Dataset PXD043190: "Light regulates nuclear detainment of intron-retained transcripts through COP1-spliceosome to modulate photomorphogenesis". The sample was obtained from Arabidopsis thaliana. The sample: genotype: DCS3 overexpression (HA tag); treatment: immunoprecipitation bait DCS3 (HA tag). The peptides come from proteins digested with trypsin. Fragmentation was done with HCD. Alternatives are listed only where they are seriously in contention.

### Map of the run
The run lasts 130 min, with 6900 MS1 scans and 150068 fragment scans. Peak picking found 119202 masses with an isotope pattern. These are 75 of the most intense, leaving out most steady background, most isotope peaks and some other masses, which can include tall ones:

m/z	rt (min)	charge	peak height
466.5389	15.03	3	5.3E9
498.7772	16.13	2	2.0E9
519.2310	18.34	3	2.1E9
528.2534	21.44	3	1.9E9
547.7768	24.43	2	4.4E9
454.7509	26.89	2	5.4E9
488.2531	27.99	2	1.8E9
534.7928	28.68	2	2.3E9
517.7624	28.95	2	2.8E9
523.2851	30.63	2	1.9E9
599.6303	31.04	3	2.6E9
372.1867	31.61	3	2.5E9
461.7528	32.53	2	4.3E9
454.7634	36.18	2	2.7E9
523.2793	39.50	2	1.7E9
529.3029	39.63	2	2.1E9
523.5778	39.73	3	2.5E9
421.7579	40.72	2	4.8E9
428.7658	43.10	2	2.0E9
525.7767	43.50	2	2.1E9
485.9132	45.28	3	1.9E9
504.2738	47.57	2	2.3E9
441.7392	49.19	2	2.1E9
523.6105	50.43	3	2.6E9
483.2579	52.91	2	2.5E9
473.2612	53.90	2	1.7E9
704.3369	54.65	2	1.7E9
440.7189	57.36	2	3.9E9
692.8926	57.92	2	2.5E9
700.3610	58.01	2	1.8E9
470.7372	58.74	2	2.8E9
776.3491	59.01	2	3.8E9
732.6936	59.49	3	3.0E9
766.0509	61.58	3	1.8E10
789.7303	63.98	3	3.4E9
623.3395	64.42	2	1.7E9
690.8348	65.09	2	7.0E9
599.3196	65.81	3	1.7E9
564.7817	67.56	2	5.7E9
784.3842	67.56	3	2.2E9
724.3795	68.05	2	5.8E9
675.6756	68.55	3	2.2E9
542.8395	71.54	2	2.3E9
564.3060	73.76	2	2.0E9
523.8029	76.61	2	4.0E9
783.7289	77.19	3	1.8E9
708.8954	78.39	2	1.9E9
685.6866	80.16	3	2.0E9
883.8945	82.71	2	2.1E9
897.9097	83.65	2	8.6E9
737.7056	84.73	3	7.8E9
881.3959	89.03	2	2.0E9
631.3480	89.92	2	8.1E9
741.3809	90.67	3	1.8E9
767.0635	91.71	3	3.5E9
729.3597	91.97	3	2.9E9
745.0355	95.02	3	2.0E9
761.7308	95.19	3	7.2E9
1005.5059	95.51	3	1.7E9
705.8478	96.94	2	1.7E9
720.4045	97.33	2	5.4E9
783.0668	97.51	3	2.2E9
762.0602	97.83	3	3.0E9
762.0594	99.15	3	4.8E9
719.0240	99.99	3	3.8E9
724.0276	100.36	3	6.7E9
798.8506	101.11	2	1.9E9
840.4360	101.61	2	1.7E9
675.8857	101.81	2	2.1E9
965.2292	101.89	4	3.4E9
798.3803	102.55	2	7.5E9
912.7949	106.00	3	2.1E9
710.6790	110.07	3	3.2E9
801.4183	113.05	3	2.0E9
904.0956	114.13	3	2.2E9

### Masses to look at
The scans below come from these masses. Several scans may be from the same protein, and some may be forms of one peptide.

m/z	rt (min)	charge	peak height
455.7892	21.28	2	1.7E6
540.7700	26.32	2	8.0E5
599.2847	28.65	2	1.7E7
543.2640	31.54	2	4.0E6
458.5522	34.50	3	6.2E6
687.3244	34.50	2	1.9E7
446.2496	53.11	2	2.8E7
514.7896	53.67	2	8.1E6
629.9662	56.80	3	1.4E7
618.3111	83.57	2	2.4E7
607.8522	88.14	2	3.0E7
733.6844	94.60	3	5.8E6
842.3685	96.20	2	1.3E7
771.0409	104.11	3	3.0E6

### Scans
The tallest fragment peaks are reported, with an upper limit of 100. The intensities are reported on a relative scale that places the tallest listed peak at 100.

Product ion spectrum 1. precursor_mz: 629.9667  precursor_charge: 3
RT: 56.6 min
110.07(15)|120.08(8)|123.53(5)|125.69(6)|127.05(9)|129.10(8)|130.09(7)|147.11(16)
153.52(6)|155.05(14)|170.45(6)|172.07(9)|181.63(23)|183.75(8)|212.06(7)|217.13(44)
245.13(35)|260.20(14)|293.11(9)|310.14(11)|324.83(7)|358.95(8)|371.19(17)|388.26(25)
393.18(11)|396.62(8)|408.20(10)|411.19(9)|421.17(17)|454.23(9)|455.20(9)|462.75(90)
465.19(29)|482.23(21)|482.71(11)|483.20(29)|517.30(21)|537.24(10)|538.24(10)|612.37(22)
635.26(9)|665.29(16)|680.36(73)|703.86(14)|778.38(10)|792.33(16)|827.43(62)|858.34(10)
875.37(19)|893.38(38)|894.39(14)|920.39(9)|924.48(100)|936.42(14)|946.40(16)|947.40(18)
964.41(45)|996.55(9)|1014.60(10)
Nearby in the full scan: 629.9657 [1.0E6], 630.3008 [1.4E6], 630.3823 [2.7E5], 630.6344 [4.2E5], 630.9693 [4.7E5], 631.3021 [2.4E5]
Rank 1: GNSSHPPDTAPFYEQIK
Certainty: high
Ion assignments: 147.11: y1+, 260.20: y2+, 388.26: y3+, 517.30: y4+, 680.36: y5+, 827.43: y6+, 924.48: y7+, 462.75: y7++, 172.07: b2+, 483.20: b5+, 792.33: b8+, 893.38: b9+, 964.41: b10+, 482.71: b10++, 129.10: y1-H2O+, 130.09: y1-NH3+, 454.23: y7-NH3++, 155.05: b2-NH3+, 465.19: b5-H2O+, 875.37: b9-H2O+, 946.40: b10-H2O+, 455.20: a5+, 936.42: a10+, 217.13: internal-PF-CO, 245.13: internal-PF, 293.11: internal-YE, 310.14: internal-PPD, 371.19: internal-EQI, 411.19: internal-PPDT, 421.17: internal-YEQ, 482.23: internal-PPDTA, 665.29: internal-PFYEQ, 778.38: internal-PFYEQI, 110.07: imm(H), 120.08: imm(F), 947.40: b10-H2O+ isotope

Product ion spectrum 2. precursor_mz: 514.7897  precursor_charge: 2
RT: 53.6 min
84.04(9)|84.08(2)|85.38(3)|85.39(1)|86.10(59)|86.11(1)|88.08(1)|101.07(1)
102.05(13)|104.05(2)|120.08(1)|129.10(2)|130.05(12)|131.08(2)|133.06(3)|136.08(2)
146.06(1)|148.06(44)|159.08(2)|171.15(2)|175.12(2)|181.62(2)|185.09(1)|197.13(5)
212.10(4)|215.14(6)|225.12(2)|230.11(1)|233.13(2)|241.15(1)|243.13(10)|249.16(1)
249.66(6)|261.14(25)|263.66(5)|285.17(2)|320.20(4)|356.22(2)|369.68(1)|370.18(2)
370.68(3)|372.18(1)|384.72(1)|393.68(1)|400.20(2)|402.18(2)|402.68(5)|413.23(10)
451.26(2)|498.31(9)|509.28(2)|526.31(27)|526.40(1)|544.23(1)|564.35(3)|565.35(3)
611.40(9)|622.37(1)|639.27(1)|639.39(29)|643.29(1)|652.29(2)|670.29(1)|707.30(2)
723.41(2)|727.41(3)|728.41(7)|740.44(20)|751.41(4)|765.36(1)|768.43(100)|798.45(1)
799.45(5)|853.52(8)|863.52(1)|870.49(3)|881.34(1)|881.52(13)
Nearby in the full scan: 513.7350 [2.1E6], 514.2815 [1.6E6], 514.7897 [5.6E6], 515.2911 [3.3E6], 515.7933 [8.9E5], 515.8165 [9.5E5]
Rank 1: RQQILELE
Certainty: high
Ion assignments: 148.06: y1+, 261.14: y2+, 285.17: b2+, 413.23: b3+, 526.31: b4+, 263.66: b4++, 639.39: b5+, 320.20: b5++, 768.43: b6+, 384.72: b6++, 881.52: b7+, 130.05: y1-H2O+, 243.13: y2-H2O+, 372.18: y3-H2O+, 509.28: b4-NH3+, 622.37: b5-NH3+, 751.41: b6-NH3+, 863.52: b7-H2O+, 498.31: a4+, 611.40: a5+, 740.44: a6+, 853.52: a7+, 84.04: imm(E-H2O), 86.10: imm(L/I), 101.07: imm(Q), 102.05: imm(E)

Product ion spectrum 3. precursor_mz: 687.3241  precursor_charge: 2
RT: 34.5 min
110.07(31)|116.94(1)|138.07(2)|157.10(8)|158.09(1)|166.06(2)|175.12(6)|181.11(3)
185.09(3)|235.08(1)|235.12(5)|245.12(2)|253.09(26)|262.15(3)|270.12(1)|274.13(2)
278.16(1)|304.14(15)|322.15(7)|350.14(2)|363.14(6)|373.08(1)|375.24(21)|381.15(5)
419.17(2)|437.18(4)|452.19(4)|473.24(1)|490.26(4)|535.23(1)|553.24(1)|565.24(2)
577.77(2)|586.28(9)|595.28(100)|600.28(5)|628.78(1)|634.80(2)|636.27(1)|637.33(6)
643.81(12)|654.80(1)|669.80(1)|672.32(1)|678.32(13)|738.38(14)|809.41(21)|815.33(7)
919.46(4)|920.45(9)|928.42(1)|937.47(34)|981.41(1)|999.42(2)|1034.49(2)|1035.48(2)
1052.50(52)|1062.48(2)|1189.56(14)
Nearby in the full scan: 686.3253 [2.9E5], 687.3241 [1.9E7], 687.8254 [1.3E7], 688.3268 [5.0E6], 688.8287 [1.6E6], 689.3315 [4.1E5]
Rank 1: SPHDQATFDISR
Certainty: high
Ion assignments: 175.12: y1+, 262.15: y2+, 375.24: y3+, 490.26: y4+, 637.33: y5+, 738.38: y6+, 809.41: y7+, 937.47: y8+, 1052.50: y9+, 1189.56: y10+, 595.28: y10++, 643.81: y11++, 185.09: b2+, 322.15: b3+, 437.18: b4+, 565.24: b5+, 636.27: b6+, 999.42: b9+, 600.28: b11++, 158.09: y1-NH3+, 245.12: y2-NH3+, 473.24: y4-NH3+, 919.46: y8-H2O+, 920.45: y8-NH3+, 1034.49: y9-H2O+, 1035.48: y9-NH3+, 586.28: y10-H2O++, 634.80: y11-H2O++, 304.14: b3-H2O+, 419.17: b4-H2O+, 981.41: b9-H2O+, 157.10: a2+, 678.32: precursor-H2O++, 235.12: internal-PH, 253.09: internal-HD, 350.14: internal-PHD, 381.15: internal-HDQ, 452.19: internal-HDQA, 110.07: imm(H)

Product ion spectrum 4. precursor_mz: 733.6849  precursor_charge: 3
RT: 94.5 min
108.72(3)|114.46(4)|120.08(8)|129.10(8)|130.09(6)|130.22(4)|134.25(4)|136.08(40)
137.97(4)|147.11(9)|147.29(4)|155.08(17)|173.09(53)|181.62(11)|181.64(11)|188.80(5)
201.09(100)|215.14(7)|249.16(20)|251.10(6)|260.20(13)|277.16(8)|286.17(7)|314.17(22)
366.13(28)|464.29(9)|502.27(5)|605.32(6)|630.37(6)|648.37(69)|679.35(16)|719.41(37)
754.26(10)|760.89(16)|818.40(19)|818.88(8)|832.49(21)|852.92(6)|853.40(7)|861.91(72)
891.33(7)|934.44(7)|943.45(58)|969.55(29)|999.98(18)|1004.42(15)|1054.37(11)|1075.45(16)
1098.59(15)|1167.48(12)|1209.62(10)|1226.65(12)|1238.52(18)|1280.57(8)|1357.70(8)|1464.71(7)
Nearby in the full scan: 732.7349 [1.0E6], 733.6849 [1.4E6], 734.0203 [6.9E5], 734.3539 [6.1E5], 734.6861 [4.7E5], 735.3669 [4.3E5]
Rank 1: AEIYSDYMQEHLAPSGFLK
Certainty: high
Ion assignments: 147.11: y1+, 260.20: y2+, 464.29: y4+, 648.37: y6+, 719.41: y7+, 832.49: y8+, 969.55: y9+, 1098.59: y10+, 1226.65: y11+, 1357.70: y12+, 679.35: y12++, 760.89: y13++, 818.40: y14++, 861.91: y15++, 943.45: y16++, 999.98: y17++, 201.09: b2+, 314.17: b3+, 129.10: y1-H2O+, 130.09: y1-NH3+, 630.37: y6-H2O+, 1209.62: y11-NH3+, 605.32: y11-NH3++, 852.92: y15-H2O++, 853.40: y15-NH3++, 934.44: y16-H2O++, 173.09: a2+, 286.17: a3+, 249.16: internal-IY-CO, 251.10: internal-YS, 277.16: internal-IY, 366.13: internal-YSD, 502.27: internal-PSGFL, 120.08: imm(F), 136.08: imm(Y)

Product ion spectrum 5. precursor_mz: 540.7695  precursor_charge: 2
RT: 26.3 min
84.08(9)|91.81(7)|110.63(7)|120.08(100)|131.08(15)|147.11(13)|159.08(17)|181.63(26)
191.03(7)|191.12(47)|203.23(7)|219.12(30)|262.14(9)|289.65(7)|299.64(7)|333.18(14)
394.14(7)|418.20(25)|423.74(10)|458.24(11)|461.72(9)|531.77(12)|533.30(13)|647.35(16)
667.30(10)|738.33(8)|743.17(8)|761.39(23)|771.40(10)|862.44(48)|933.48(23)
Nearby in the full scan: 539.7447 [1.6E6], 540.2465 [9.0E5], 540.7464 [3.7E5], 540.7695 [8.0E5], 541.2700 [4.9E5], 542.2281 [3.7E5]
Rank 1: FATNNSLADK
Certainty: high
Ion assignments: 147.11: y1+, 262.14: y2+, 333.18: y3+, 533.30: y5+, 647.35: y6+, 761.39: y7+, 862.44: y8+, 933.48: y9+, 219.12: b2+, 458.24: y9-H2O++, 191.12: a2+, 531.77: precursor-H2O++, 84.08: imm(K-NH3), 120.08: imm(F)

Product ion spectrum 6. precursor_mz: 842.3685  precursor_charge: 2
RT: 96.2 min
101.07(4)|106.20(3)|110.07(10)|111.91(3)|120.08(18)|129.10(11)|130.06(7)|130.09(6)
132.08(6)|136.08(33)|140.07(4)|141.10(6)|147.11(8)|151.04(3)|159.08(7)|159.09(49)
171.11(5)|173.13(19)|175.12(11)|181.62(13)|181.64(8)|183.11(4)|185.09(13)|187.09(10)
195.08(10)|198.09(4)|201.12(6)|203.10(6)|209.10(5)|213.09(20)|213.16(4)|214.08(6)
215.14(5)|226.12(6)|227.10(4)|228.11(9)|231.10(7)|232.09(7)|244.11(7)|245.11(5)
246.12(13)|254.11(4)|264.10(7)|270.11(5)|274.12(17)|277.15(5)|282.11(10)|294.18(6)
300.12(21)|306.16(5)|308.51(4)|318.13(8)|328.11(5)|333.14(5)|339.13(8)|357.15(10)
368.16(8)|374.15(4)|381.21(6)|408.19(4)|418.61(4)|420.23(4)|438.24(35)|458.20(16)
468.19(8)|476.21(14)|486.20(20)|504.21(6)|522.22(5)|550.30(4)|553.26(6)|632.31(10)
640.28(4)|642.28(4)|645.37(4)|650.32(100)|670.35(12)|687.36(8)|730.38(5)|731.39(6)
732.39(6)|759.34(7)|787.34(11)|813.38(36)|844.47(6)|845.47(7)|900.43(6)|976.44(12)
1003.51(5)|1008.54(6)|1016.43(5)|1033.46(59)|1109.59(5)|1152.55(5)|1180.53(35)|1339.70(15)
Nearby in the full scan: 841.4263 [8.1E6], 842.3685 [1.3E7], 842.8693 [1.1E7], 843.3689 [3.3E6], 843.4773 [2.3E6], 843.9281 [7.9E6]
Rank 1: ETSWFGYYPDGSFK
Certainty: high
Ion assignments: 147.11: y1+, 294.18: y2+, 381.21: y3+, 438.24: y4+, 553.26: y5+, 650.32: y6+, 813.38: y7+, 976.44: y8+, 1033.46: y9+, 1180.53: y10+, 231.10: b2+, 318.13: b3+, 504.21: b4+, 129.10: y1-H2O+, 130.09: y1-NH3+, 277.15: y2-NH3+, 420.23: y4-H2O+, 632.31: y6-H2O+, 213.09: b2-H2O+, 300.12: b3-H2O+, 486.20: b4-H2O+, 203.10: a2+, 476.21: a4+, 246.12: internal-SW-CO, 270.11: internal-PDG, 274.12: internal-SW, 368.16: internal-FGY, 120.08: imm(F), 136.08: imm(Y), 159.09: imm(W)

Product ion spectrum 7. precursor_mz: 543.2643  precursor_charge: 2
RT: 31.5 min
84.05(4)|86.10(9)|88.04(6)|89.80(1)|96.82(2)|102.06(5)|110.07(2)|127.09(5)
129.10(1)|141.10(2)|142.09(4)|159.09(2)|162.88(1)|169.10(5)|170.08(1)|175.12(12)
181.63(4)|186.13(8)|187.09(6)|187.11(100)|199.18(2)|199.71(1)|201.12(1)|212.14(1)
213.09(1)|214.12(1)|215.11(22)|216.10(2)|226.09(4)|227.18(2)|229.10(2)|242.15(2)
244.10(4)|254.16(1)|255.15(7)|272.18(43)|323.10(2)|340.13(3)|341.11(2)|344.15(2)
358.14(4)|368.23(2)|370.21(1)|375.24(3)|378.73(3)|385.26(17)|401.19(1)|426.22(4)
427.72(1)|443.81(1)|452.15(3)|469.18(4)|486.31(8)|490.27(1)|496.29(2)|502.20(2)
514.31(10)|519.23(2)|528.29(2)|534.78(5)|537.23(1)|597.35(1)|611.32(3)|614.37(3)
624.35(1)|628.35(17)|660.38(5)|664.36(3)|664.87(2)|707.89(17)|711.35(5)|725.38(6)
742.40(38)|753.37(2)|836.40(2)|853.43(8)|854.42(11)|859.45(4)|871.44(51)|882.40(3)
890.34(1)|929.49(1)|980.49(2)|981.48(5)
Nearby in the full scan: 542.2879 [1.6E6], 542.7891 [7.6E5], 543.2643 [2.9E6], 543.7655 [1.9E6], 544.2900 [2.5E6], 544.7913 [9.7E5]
Rank 1: DVENNELPR
Certainty: high
Ion assignments: 175.12: y1+, 272.18: y2+, 385.26: y3+, 514.31: y4+, 628.35: y5+, 742.40: y6+, 871.44: y7+, 215.11: b2+, 344.15: b3+, 254.16: y2-H2O+, 255.15: y2-NH3+, 368.23: y3-NH3+, 496.29: y4-H2O+, 611.32: y5-NH3+, 725.38: y6-NH3+, 853.43: y7-H2O+, 854.42: y7-NH3+, 88.04: a1+, 187.11: a2+, 216.10: internal-EN-CO, 226.09: internal-EN-H2O, 229.10: internal-NN, 244.10: internal-EN, 340.13: internal-ENN-H2O, 358.14: internal-ENN, 84.05: imm(E-H2O), 86.10: imm(L/I), 102.06: imm(E)

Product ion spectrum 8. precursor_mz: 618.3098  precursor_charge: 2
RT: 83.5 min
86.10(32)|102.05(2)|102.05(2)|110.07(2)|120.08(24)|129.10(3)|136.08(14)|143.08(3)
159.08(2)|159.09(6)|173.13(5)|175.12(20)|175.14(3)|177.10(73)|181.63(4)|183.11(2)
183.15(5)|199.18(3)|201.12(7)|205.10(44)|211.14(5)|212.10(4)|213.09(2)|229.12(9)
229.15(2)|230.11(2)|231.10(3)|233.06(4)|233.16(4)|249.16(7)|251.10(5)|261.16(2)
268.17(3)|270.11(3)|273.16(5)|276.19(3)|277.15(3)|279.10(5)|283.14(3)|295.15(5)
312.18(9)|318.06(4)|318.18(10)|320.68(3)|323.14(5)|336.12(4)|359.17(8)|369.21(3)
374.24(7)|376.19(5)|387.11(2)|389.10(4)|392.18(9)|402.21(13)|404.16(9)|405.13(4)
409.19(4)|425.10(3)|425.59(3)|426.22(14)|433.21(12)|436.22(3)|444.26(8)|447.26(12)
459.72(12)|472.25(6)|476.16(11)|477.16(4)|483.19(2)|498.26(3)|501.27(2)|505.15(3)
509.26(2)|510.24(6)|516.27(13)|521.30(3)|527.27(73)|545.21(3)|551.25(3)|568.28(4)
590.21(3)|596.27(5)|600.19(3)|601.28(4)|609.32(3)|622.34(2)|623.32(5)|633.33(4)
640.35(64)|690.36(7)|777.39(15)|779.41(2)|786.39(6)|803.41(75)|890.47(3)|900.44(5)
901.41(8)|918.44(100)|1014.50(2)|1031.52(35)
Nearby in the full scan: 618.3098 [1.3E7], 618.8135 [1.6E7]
Rank 1: GFLDYITNHR
Certainty: high
Ion assignments: 175.12: y1+, 312.18: y2+, 426.22: y3+, 527.27: y4+, 640.35: y5+, 320.68: y5++, 803.41: y6+, 402.21: y6++, 918.44: y7+, 459.72: y7++, 1031.52: y8+, 516.27: y8++, 205.10: b2+, 318.18: b3+, 433.21: b4+, 596.27: b5+, 295.15: y2-NH3+, 409.19: y3-NH3+, 509.26: y4-H2O+, 510.24: y4-NH3+, 622.34: y5-H2O+, 623.32: y5-NH3+, 786.39: y6-NH3+, 900.44: y7-H2O+, 901.41: y7-NH3+, 1014.50: y8-NH3+, 177.10: a2+, 568.28: a5+, 201.12: internal-LD-CO, 229.12: internal-LD, 233.16: internal-FL-CO, 249.16: internal-YI-CO, 251.10: internal-DY-CO, 261.16: internal-FL, 277.15: internal-YI, 279.10: internal-DY, 376.19: internal-FLD, 392.18: internal-LDY, 86.10: imm(L/I), 110.07: imm(H), 120.08: imm(F), 136.08: imm(Y)

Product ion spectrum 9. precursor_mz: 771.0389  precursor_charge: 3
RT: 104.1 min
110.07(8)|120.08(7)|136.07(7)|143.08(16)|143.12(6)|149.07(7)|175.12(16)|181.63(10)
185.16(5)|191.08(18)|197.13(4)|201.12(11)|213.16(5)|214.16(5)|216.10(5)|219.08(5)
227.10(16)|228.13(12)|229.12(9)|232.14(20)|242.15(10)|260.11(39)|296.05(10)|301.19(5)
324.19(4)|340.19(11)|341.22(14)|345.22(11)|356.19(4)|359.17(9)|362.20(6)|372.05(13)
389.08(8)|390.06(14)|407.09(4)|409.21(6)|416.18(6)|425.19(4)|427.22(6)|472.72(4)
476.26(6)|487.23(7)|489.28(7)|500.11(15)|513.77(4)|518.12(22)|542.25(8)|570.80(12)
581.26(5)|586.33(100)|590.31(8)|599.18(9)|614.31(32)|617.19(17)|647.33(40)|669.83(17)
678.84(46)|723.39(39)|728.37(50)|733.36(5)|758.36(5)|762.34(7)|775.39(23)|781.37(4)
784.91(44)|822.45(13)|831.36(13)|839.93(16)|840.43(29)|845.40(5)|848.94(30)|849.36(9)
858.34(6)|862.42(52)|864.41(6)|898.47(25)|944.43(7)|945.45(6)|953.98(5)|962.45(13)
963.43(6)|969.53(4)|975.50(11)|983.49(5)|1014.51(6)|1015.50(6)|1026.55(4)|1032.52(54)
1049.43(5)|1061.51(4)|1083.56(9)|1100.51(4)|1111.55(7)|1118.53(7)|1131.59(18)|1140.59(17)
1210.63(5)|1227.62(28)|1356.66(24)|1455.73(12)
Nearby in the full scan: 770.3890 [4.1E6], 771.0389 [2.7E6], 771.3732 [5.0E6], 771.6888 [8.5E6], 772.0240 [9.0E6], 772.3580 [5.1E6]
Rank 1: SMPELSDGYSIVGLSQGNMIGR
Certainty: high
Ion assignments: 175.12: y1+, 232.14: y2+, 345.22: y3+, 476.26: y4+, 590.31: y5+, 647.33: y6+, 775.39: y7+, 862.42: y8+, 975.50: y9+, 1032.52: y10+, 1131.59: y11+, 219.08: b2+, 758.36: y7-NH3+, 845.40: y8-NH3+, 1014.51: y10-H2O+, 1015.50: y10-NH3+, 1049.43: b10-H2O+, 191.08: a2+, 340.19: internal-PEL, 359.17: internal-NMI, 427.22: internal-PELS, 136.07: imm(Y)

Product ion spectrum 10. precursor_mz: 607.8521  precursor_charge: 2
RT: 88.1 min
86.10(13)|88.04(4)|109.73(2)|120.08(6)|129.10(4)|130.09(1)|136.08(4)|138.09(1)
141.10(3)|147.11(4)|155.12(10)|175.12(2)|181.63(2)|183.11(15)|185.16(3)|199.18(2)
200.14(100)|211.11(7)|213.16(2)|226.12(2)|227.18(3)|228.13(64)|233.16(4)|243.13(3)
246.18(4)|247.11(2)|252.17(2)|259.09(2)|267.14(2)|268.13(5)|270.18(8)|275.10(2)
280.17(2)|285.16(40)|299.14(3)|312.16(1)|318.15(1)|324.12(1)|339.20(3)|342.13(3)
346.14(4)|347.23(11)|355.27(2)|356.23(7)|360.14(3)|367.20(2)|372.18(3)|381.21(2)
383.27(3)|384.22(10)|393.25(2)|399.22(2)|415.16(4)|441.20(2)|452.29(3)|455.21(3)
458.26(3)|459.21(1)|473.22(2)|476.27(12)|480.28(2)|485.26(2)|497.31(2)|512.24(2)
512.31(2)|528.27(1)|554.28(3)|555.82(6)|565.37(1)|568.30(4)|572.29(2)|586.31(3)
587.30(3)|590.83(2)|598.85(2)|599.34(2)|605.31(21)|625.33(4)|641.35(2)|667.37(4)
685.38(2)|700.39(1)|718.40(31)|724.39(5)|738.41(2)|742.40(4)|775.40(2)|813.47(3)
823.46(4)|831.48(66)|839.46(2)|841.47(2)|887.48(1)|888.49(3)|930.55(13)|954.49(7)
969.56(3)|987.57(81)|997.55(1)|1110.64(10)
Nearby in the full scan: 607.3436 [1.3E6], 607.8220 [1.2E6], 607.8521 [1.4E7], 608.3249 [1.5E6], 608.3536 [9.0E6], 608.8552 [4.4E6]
Rank 1: NLGVLIEETVK
Certainty: high
Ion assignments: 147.11: y1+, 246.18: y2+, 347.23: y3+, 476.27: y4+, 605.31: y5+, 718.40: y6+, 831.48: y7+, 930.55: y8+, 987.57: y9+, 228.13: b2+, 285.16: b3+, 384.22: b4+, 497.31: b5+, 129.10: y1-H2O+, 130.09: y1-NH3+, 458.26: y4-H2O+, 587.30: y5-H2O+, 700.39: y6-H2O+, 813.47: y7-H2O+, 969.56: y9-H2O+, 211.11: b2-NH3+, 267.14: b3-H2O+, 268.13: b3-NH3+, 367.20: b4-NH3+, 480.28: b5-NH3+, 200.14: a2+, 356.23: a4+, 598.85: precursor-H2O++, 599.34: precursor-NH3++, 185.16: internal-VL-CO, 199.18: internal-LI-CO, 213.16: internal-VL, 227.18: internal-LI, 243.13: internal-IE, 259.09: internal-EE, 270.18: internal-LGV, 342.13: internal-EET-H2O, 360.14: internal-EET, 372.18: internal-IEE, 383.27: internal-LGVL, 473.22: internal-IEET, 485.26: internal-LIEE, 86.10: imm(L/I)

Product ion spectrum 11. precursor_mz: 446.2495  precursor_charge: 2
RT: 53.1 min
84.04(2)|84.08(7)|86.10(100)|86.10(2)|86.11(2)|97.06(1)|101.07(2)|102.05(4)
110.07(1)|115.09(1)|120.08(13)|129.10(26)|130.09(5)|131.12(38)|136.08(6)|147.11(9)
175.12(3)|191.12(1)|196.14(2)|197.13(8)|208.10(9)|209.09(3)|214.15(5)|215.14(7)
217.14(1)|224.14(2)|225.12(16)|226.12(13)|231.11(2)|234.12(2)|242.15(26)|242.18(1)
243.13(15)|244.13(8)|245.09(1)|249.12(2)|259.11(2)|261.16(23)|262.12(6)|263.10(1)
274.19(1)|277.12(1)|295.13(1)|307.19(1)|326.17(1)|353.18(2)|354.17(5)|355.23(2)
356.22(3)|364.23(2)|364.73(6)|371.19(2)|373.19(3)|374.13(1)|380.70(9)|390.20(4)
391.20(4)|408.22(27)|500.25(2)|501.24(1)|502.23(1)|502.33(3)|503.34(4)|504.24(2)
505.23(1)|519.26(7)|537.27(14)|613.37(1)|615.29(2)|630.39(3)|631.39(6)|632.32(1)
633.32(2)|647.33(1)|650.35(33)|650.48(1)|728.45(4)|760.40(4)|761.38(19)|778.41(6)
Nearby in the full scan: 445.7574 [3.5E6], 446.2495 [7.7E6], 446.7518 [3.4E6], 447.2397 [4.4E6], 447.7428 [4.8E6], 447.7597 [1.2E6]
Rank 1: LQLEFNK
Certainty: high
Ion assignments: 147.11: y1+, 261.16: y2+, 408.22: y3+, 537.27: y4+, 650.35: y5+, 778.41: y6+, 242.15: b2+, 355.23: b3+, 129.10: y1-H2O+, 130.09: y1-NH3+, 244.13: y2-NH3+, 391.20: y3-NH3+, 519.26: y4-H2O+, 633.32: y5-NH3+, 760.40: y6-H2O+, 761.38: y6-NH3+, 380.70: y6-H2O++, 224.14: b2-H2O+, 225.12: b2-NH3+, 214.15: a2+, 215.14: internal-LE-CO, 234.12: internal-FN-CO, 243.13: internal-LE, 249.12: internal-EF-CO, 259.11: internal-EF-H2O, 262.12: internal-FN, 277.12: internal-EF, 353.18: internal-QLE-H2O, 371.19: internal-QLE, 390.20: internal-LEF, 504.24: internal-LEFN, 84.04: imm(E-H2O), 84.08: imm(K-NH3), 86.10: imm(L/I), 101.07: imm(Q), 102.05: imm(E), 120.08: imm(F)

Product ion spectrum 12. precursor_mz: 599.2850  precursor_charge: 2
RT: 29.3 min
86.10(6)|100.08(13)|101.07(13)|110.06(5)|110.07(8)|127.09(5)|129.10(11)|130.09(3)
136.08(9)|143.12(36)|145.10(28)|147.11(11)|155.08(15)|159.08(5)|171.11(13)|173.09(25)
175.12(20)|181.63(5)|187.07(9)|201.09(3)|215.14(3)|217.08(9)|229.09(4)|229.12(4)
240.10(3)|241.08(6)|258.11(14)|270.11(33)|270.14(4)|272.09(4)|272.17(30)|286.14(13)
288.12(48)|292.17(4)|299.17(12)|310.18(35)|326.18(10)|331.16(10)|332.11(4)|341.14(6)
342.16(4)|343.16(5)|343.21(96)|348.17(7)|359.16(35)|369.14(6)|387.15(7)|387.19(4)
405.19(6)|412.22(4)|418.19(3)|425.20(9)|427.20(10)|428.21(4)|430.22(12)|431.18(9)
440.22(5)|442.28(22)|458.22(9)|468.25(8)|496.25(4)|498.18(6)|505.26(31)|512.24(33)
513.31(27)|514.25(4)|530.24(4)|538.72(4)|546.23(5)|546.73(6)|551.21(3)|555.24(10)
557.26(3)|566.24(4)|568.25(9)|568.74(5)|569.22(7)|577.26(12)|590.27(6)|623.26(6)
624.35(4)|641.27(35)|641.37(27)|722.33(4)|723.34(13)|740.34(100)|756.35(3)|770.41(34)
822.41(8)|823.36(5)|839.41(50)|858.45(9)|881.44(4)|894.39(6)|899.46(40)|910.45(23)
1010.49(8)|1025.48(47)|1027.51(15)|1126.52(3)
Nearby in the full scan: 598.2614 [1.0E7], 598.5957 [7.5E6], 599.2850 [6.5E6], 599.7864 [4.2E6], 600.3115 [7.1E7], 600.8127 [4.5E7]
Rank 1: ATDAVVESDYK
Certainty: high
Ion assignments: 147.11: y1+, 310.18: y2+, 425.20: y3+, 512.24: y4+, 641.27: y5+, 740.34: y6+, 839.41: y7+, 910.45: y8+, 1025.48: y9+, 1126.52: y10+, 173.09: b2+, 288.12: b3+, 359.16: b4+, 458.22: b5+, 129.10: y1-H2O+, 130.09: y1-NH3+, 292.17: y2-H2O+, 623.26: y5-H2O+, 722.33: y6-H2O+, 155.08: b2-H2O+, 270.11: b3-H2O+, 341.14: b4-H2O+, 440.22: b5-H2O+, 145.10: a2+, 331.16: a4+, 143.12: internal-AV-CO, 159.08: internal-DA-CO, 171.11: internal-AV, 187.07: internal-DA, 217.08: internal-TD, 229.12: internal-VE, 286.14: internal-DAV, 332.11: internal-ESD, 431.18: internal-VESD, 136.08: imm(Y)

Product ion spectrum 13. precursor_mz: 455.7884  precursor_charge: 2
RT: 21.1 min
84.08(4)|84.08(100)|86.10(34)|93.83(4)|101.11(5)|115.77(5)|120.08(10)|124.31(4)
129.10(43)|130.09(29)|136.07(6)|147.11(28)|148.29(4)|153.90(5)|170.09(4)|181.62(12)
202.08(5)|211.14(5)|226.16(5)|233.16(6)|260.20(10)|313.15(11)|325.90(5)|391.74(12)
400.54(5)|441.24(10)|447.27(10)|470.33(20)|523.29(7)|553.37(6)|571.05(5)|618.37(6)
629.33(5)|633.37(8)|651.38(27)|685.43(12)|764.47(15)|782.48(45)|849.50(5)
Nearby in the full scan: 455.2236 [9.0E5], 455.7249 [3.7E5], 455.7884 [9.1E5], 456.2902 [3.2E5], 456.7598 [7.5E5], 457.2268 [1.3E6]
Rank 1: KPNTPLLK
Certainty: high
Ion assignments: 147.11: y1+, 260.20: y2+, 470.33: y4+, 685.43: y6+, 782.48: y7+, 391.74: y7++, 226.16: b2+, 441.24: b4+, 651.38: b6+, 764.47: b7+, 129.10: y1-H2O+, 130.09: y1-NH3+, 553.37: y5-H2O+, 633.37: b6-H2O+, 101.11: a1+, 447.27: precursor-NH3++, 211.14: internal-PL, 313.15: internal-PNT, 523.29: internal-PNTPL, 84.08: imm(K-NH3), 86.10: imm(L/I)

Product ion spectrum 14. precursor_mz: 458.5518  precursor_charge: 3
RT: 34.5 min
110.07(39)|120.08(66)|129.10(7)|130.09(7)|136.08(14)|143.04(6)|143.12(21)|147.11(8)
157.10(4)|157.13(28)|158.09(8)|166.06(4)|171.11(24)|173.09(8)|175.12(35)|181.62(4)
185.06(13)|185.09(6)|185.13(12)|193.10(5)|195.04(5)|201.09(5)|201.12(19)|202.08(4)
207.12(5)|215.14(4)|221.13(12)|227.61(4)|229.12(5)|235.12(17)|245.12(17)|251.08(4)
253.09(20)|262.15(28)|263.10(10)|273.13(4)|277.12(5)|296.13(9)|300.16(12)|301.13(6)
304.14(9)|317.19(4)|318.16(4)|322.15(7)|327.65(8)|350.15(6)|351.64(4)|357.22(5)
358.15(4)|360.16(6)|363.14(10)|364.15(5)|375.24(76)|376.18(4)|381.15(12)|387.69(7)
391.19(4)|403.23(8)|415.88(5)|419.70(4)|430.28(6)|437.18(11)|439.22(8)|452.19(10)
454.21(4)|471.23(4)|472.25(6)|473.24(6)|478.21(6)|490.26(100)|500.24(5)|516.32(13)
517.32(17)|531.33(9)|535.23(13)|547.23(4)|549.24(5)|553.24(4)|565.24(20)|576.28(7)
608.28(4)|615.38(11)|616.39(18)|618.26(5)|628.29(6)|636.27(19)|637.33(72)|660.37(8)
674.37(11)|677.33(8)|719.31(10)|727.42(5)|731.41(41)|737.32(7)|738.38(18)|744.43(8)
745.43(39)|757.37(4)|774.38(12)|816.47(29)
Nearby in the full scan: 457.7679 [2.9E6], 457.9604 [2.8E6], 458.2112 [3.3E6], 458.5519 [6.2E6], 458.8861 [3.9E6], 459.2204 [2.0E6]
The same neutral mass as scan 3, in a different charge state and at about the same time. Shared peaks include scan 3's b5+, b6+, y1+, y2+, y3+, y4+, y5+ and y6+.
Rank 1: SPHDQATFDISR
Certainty: high
Ion assignments: 175.12: y1+, 262.15: y2+, 375.24: y3+, 490.26: y4+, 637.33: y5+, 738.38: y6+, 185.09: b2+, 322.15: b3+, 437.18: b4+, 565.24: b5+, 636.27: b6+, 737.32: b7+, 158.09: y1-NH3+, 245.12: y2-NH3+, 357.22: y3-H2O+, 472.25: y4-H2O+, 473.24: y4-NH3+, 304.14: b3-H2O+, 547.23: b5-H2O+, 618.26: b6-H2O+, 719.31: b7-H2O+, 360.16: b7-H2O++, 157.10: a2+, 608.28: a6+, 173.09: internal-AT, 201.12: internal-IS, 207.12: internal-PH-CO, 229.12: internal-DI, 235.12: internal-PH, 253.09: internal-HD, 263.10: internal-FD, 350.15: internal-PHD, 364.15: internal-TFD, 381.15: internal-HDQ, 452.19: internal-HDQA, 478.21: internal-PHDQ, 549.24: internal-PHDQA, 110.07: imm(H), 120.08: imm(F)
Probable co-eluting peptide: DNGSNPHGYLPTHYEK (4+), giving 147.11: y1+, 439.22: y3+, 576.28: y4+, 677.33: y5+, 774.38: y6+

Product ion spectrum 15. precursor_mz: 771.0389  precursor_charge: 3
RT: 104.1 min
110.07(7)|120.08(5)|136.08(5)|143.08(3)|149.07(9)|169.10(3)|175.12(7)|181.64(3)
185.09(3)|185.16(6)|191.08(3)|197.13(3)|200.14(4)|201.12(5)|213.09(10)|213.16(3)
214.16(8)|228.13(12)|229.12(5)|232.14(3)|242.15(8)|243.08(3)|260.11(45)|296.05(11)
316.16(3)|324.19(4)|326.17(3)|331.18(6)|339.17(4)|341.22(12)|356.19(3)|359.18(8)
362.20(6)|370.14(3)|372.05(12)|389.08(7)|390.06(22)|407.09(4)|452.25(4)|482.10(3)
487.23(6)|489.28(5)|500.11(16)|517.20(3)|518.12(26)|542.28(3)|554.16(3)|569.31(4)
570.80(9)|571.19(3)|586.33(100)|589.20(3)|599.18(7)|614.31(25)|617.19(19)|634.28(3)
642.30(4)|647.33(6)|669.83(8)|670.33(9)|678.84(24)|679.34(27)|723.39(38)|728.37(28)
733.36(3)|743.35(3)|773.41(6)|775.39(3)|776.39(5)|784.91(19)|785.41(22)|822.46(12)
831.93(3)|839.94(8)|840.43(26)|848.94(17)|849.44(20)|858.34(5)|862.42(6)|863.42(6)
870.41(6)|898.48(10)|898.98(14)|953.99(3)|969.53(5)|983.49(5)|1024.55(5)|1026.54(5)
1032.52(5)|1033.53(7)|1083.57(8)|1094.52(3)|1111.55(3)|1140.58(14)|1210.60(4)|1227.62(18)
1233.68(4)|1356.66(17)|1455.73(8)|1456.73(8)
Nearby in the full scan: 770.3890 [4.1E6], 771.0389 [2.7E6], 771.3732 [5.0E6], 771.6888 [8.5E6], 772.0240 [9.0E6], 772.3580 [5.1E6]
The same precursor as scan 9 and at about the same time. Shared peaks include that scan's y1+, y2+, y6+, y7+, y8+ and y10+.
Rank 1: SMPELSDGYSIVGLSQGNMIGR
Certainty: fairly high
Ion assignments: 175.12: y1+, 232.14: y2+, 647.33: y6+, 775.39: y7+, 862.42: y8+, 1032.52: y10+, 776.39: y15++, 191.08: a2+, 136.08: imm(Y), 863.42: y8+ isotope

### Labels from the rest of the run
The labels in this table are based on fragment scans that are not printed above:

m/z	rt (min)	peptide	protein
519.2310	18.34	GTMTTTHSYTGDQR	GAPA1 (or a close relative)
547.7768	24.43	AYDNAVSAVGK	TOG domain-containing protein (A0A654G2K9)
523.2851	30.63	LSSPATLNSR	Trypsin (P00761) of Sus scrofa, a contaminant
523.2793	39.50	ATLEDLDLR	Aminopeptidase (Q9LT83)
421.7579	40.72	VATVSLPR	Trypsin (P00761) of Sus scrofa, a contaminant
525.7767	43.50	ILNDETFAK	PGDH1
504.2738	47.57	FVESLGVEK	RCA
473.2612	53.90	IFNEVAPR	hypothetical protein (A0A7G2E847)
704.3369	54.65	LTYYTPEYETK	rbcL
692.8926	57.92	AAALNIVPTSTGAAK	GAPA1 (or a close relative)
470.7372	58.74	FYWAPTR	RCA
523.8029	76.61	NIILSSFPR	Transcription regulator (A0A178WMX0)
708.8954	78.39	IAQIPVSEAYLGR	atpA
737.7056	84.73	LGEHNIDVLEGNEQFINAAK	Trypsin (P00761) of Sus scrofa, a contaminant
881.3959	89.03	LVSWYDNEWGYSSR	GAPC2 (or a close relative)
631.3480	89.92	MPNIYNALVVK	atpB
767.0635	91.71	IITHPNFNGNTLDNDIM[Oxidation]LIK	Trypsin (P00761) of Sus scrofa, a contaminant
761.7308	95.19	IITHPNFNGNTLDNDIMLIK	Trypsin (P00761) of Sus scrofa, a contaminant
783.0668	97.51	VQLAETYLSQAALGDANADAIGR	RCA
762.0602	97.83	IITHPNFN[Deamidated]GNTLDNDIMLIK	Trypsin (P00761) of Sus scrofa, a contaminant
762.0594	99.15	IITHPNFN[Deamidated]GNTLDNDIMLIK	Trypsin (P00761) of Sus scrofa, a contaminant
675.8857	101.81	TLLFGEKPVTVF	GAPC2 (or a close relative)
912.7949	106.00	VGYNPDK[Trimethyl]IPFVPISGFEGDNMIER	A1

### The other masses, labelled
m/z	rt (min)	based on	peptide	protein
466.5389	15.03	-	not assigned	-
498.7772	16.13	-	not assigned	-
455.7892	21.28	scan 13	KPNTPLLK	FRO1
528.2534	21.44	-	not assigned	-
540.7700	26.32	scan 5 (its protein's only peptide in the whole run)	FATNNSLADK	NAD(P)-binding Rossmann-fold superfamily protein (A0A178VUD5) (rests on one peptide)
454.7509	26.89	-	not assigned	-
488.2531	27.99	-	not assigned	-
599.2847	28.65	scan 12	ATDAVVESDYK	FRO1
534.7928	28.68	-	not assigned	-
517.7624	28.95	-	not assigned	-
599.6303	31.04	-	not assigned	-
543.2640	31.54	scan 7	DVENNELPR	CESA6 (or a close relative)
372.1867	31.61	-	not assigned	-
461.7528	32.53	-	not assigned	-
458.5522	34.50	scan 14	SPHDQATFDISR	At5g28040
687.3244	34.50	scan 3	SPHDQATFDISR	At5g28040
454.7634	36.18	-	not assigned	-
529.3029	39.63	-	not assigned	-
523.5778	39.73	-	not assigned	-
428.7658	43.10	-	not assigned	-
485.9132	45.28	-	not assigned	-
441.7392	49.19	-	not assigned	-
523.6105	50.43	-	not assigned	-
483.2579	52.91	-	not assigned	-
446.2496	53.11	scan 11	LQLEFNK	At5g28040
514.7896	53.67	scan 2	RQQILELE	At5g28040
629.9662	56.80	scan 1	GNSSHPPDTAPFYEQIK	At5g28040
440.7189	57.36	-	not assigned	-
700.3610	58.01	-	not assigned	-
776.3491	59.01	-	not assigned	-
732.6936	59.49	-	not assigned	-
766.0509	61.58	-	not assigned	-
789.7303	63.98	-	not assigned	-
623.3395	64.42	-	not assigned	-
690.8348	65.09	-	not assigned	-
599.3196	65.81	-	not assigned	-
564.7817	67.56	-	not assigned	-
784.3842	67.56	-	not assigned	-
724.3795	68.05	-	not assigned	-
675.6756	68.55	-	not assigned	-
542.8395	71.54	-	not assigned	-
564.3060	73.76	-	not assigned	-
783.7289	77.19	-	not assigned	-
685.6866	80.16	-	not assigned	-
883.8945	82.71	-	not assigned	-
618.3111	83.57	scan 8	GFLDYITNHR	At5g28040
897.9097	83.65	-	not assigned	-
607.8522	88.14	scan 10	NLGVLIEETVK	At5g28040
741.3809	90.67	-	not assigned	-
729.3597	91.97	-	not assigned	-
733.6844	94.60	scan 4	AEIYSDYMQEHLAPSGFLK	Palmitoyl-protein thioesterase 1 (Q8LAH5)
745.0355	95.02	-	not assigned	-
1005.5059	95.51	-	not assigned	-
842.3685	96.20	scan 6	ETSWFGYYPDGSFK	Palmitoyl-protein thioesterase 1 (Q8LAH5)
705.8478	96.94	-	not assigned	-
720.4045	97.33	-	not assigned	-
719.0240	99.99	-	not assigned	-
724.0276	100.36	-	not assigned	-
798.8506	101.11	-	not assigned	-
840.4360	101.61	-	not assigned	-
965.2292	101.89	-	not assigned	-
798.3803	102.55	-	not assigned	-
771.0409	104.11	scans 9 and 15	SMPELSDGYSIVGLSQGNMIGR	Palmitoyl-protein thioesterase 1 (Q8LAH5)
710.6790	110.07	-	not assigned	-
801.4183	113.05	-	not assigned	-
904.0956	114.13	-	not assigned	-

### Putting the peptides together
- Scans 1, 2, 3, 8, 10, 11 and 14: 6 peptides of Probable transcription factor At5g28040 (At5g28040, F4K5T4). These scans cover residues 140-166, 169-175, 206-217, 323-333 and 393-400 of its 427 residues.
- Scans 4, 6, 9 and 15: 3 peptides of Palmitoyl-protein thioesterase 1 (Q8LAH5). These scans cover residues 85-106, 152-170 and 224-237 of its 338 residues.
- Scans 12 and 13: 2 peptides of NADH dehydrogenase [ubiquinone] iron-sulfur protein 4, mitochondrial (FRO1, Q9FJW4). These scans cover residues 25-35 and 129-136 of its 154 residues.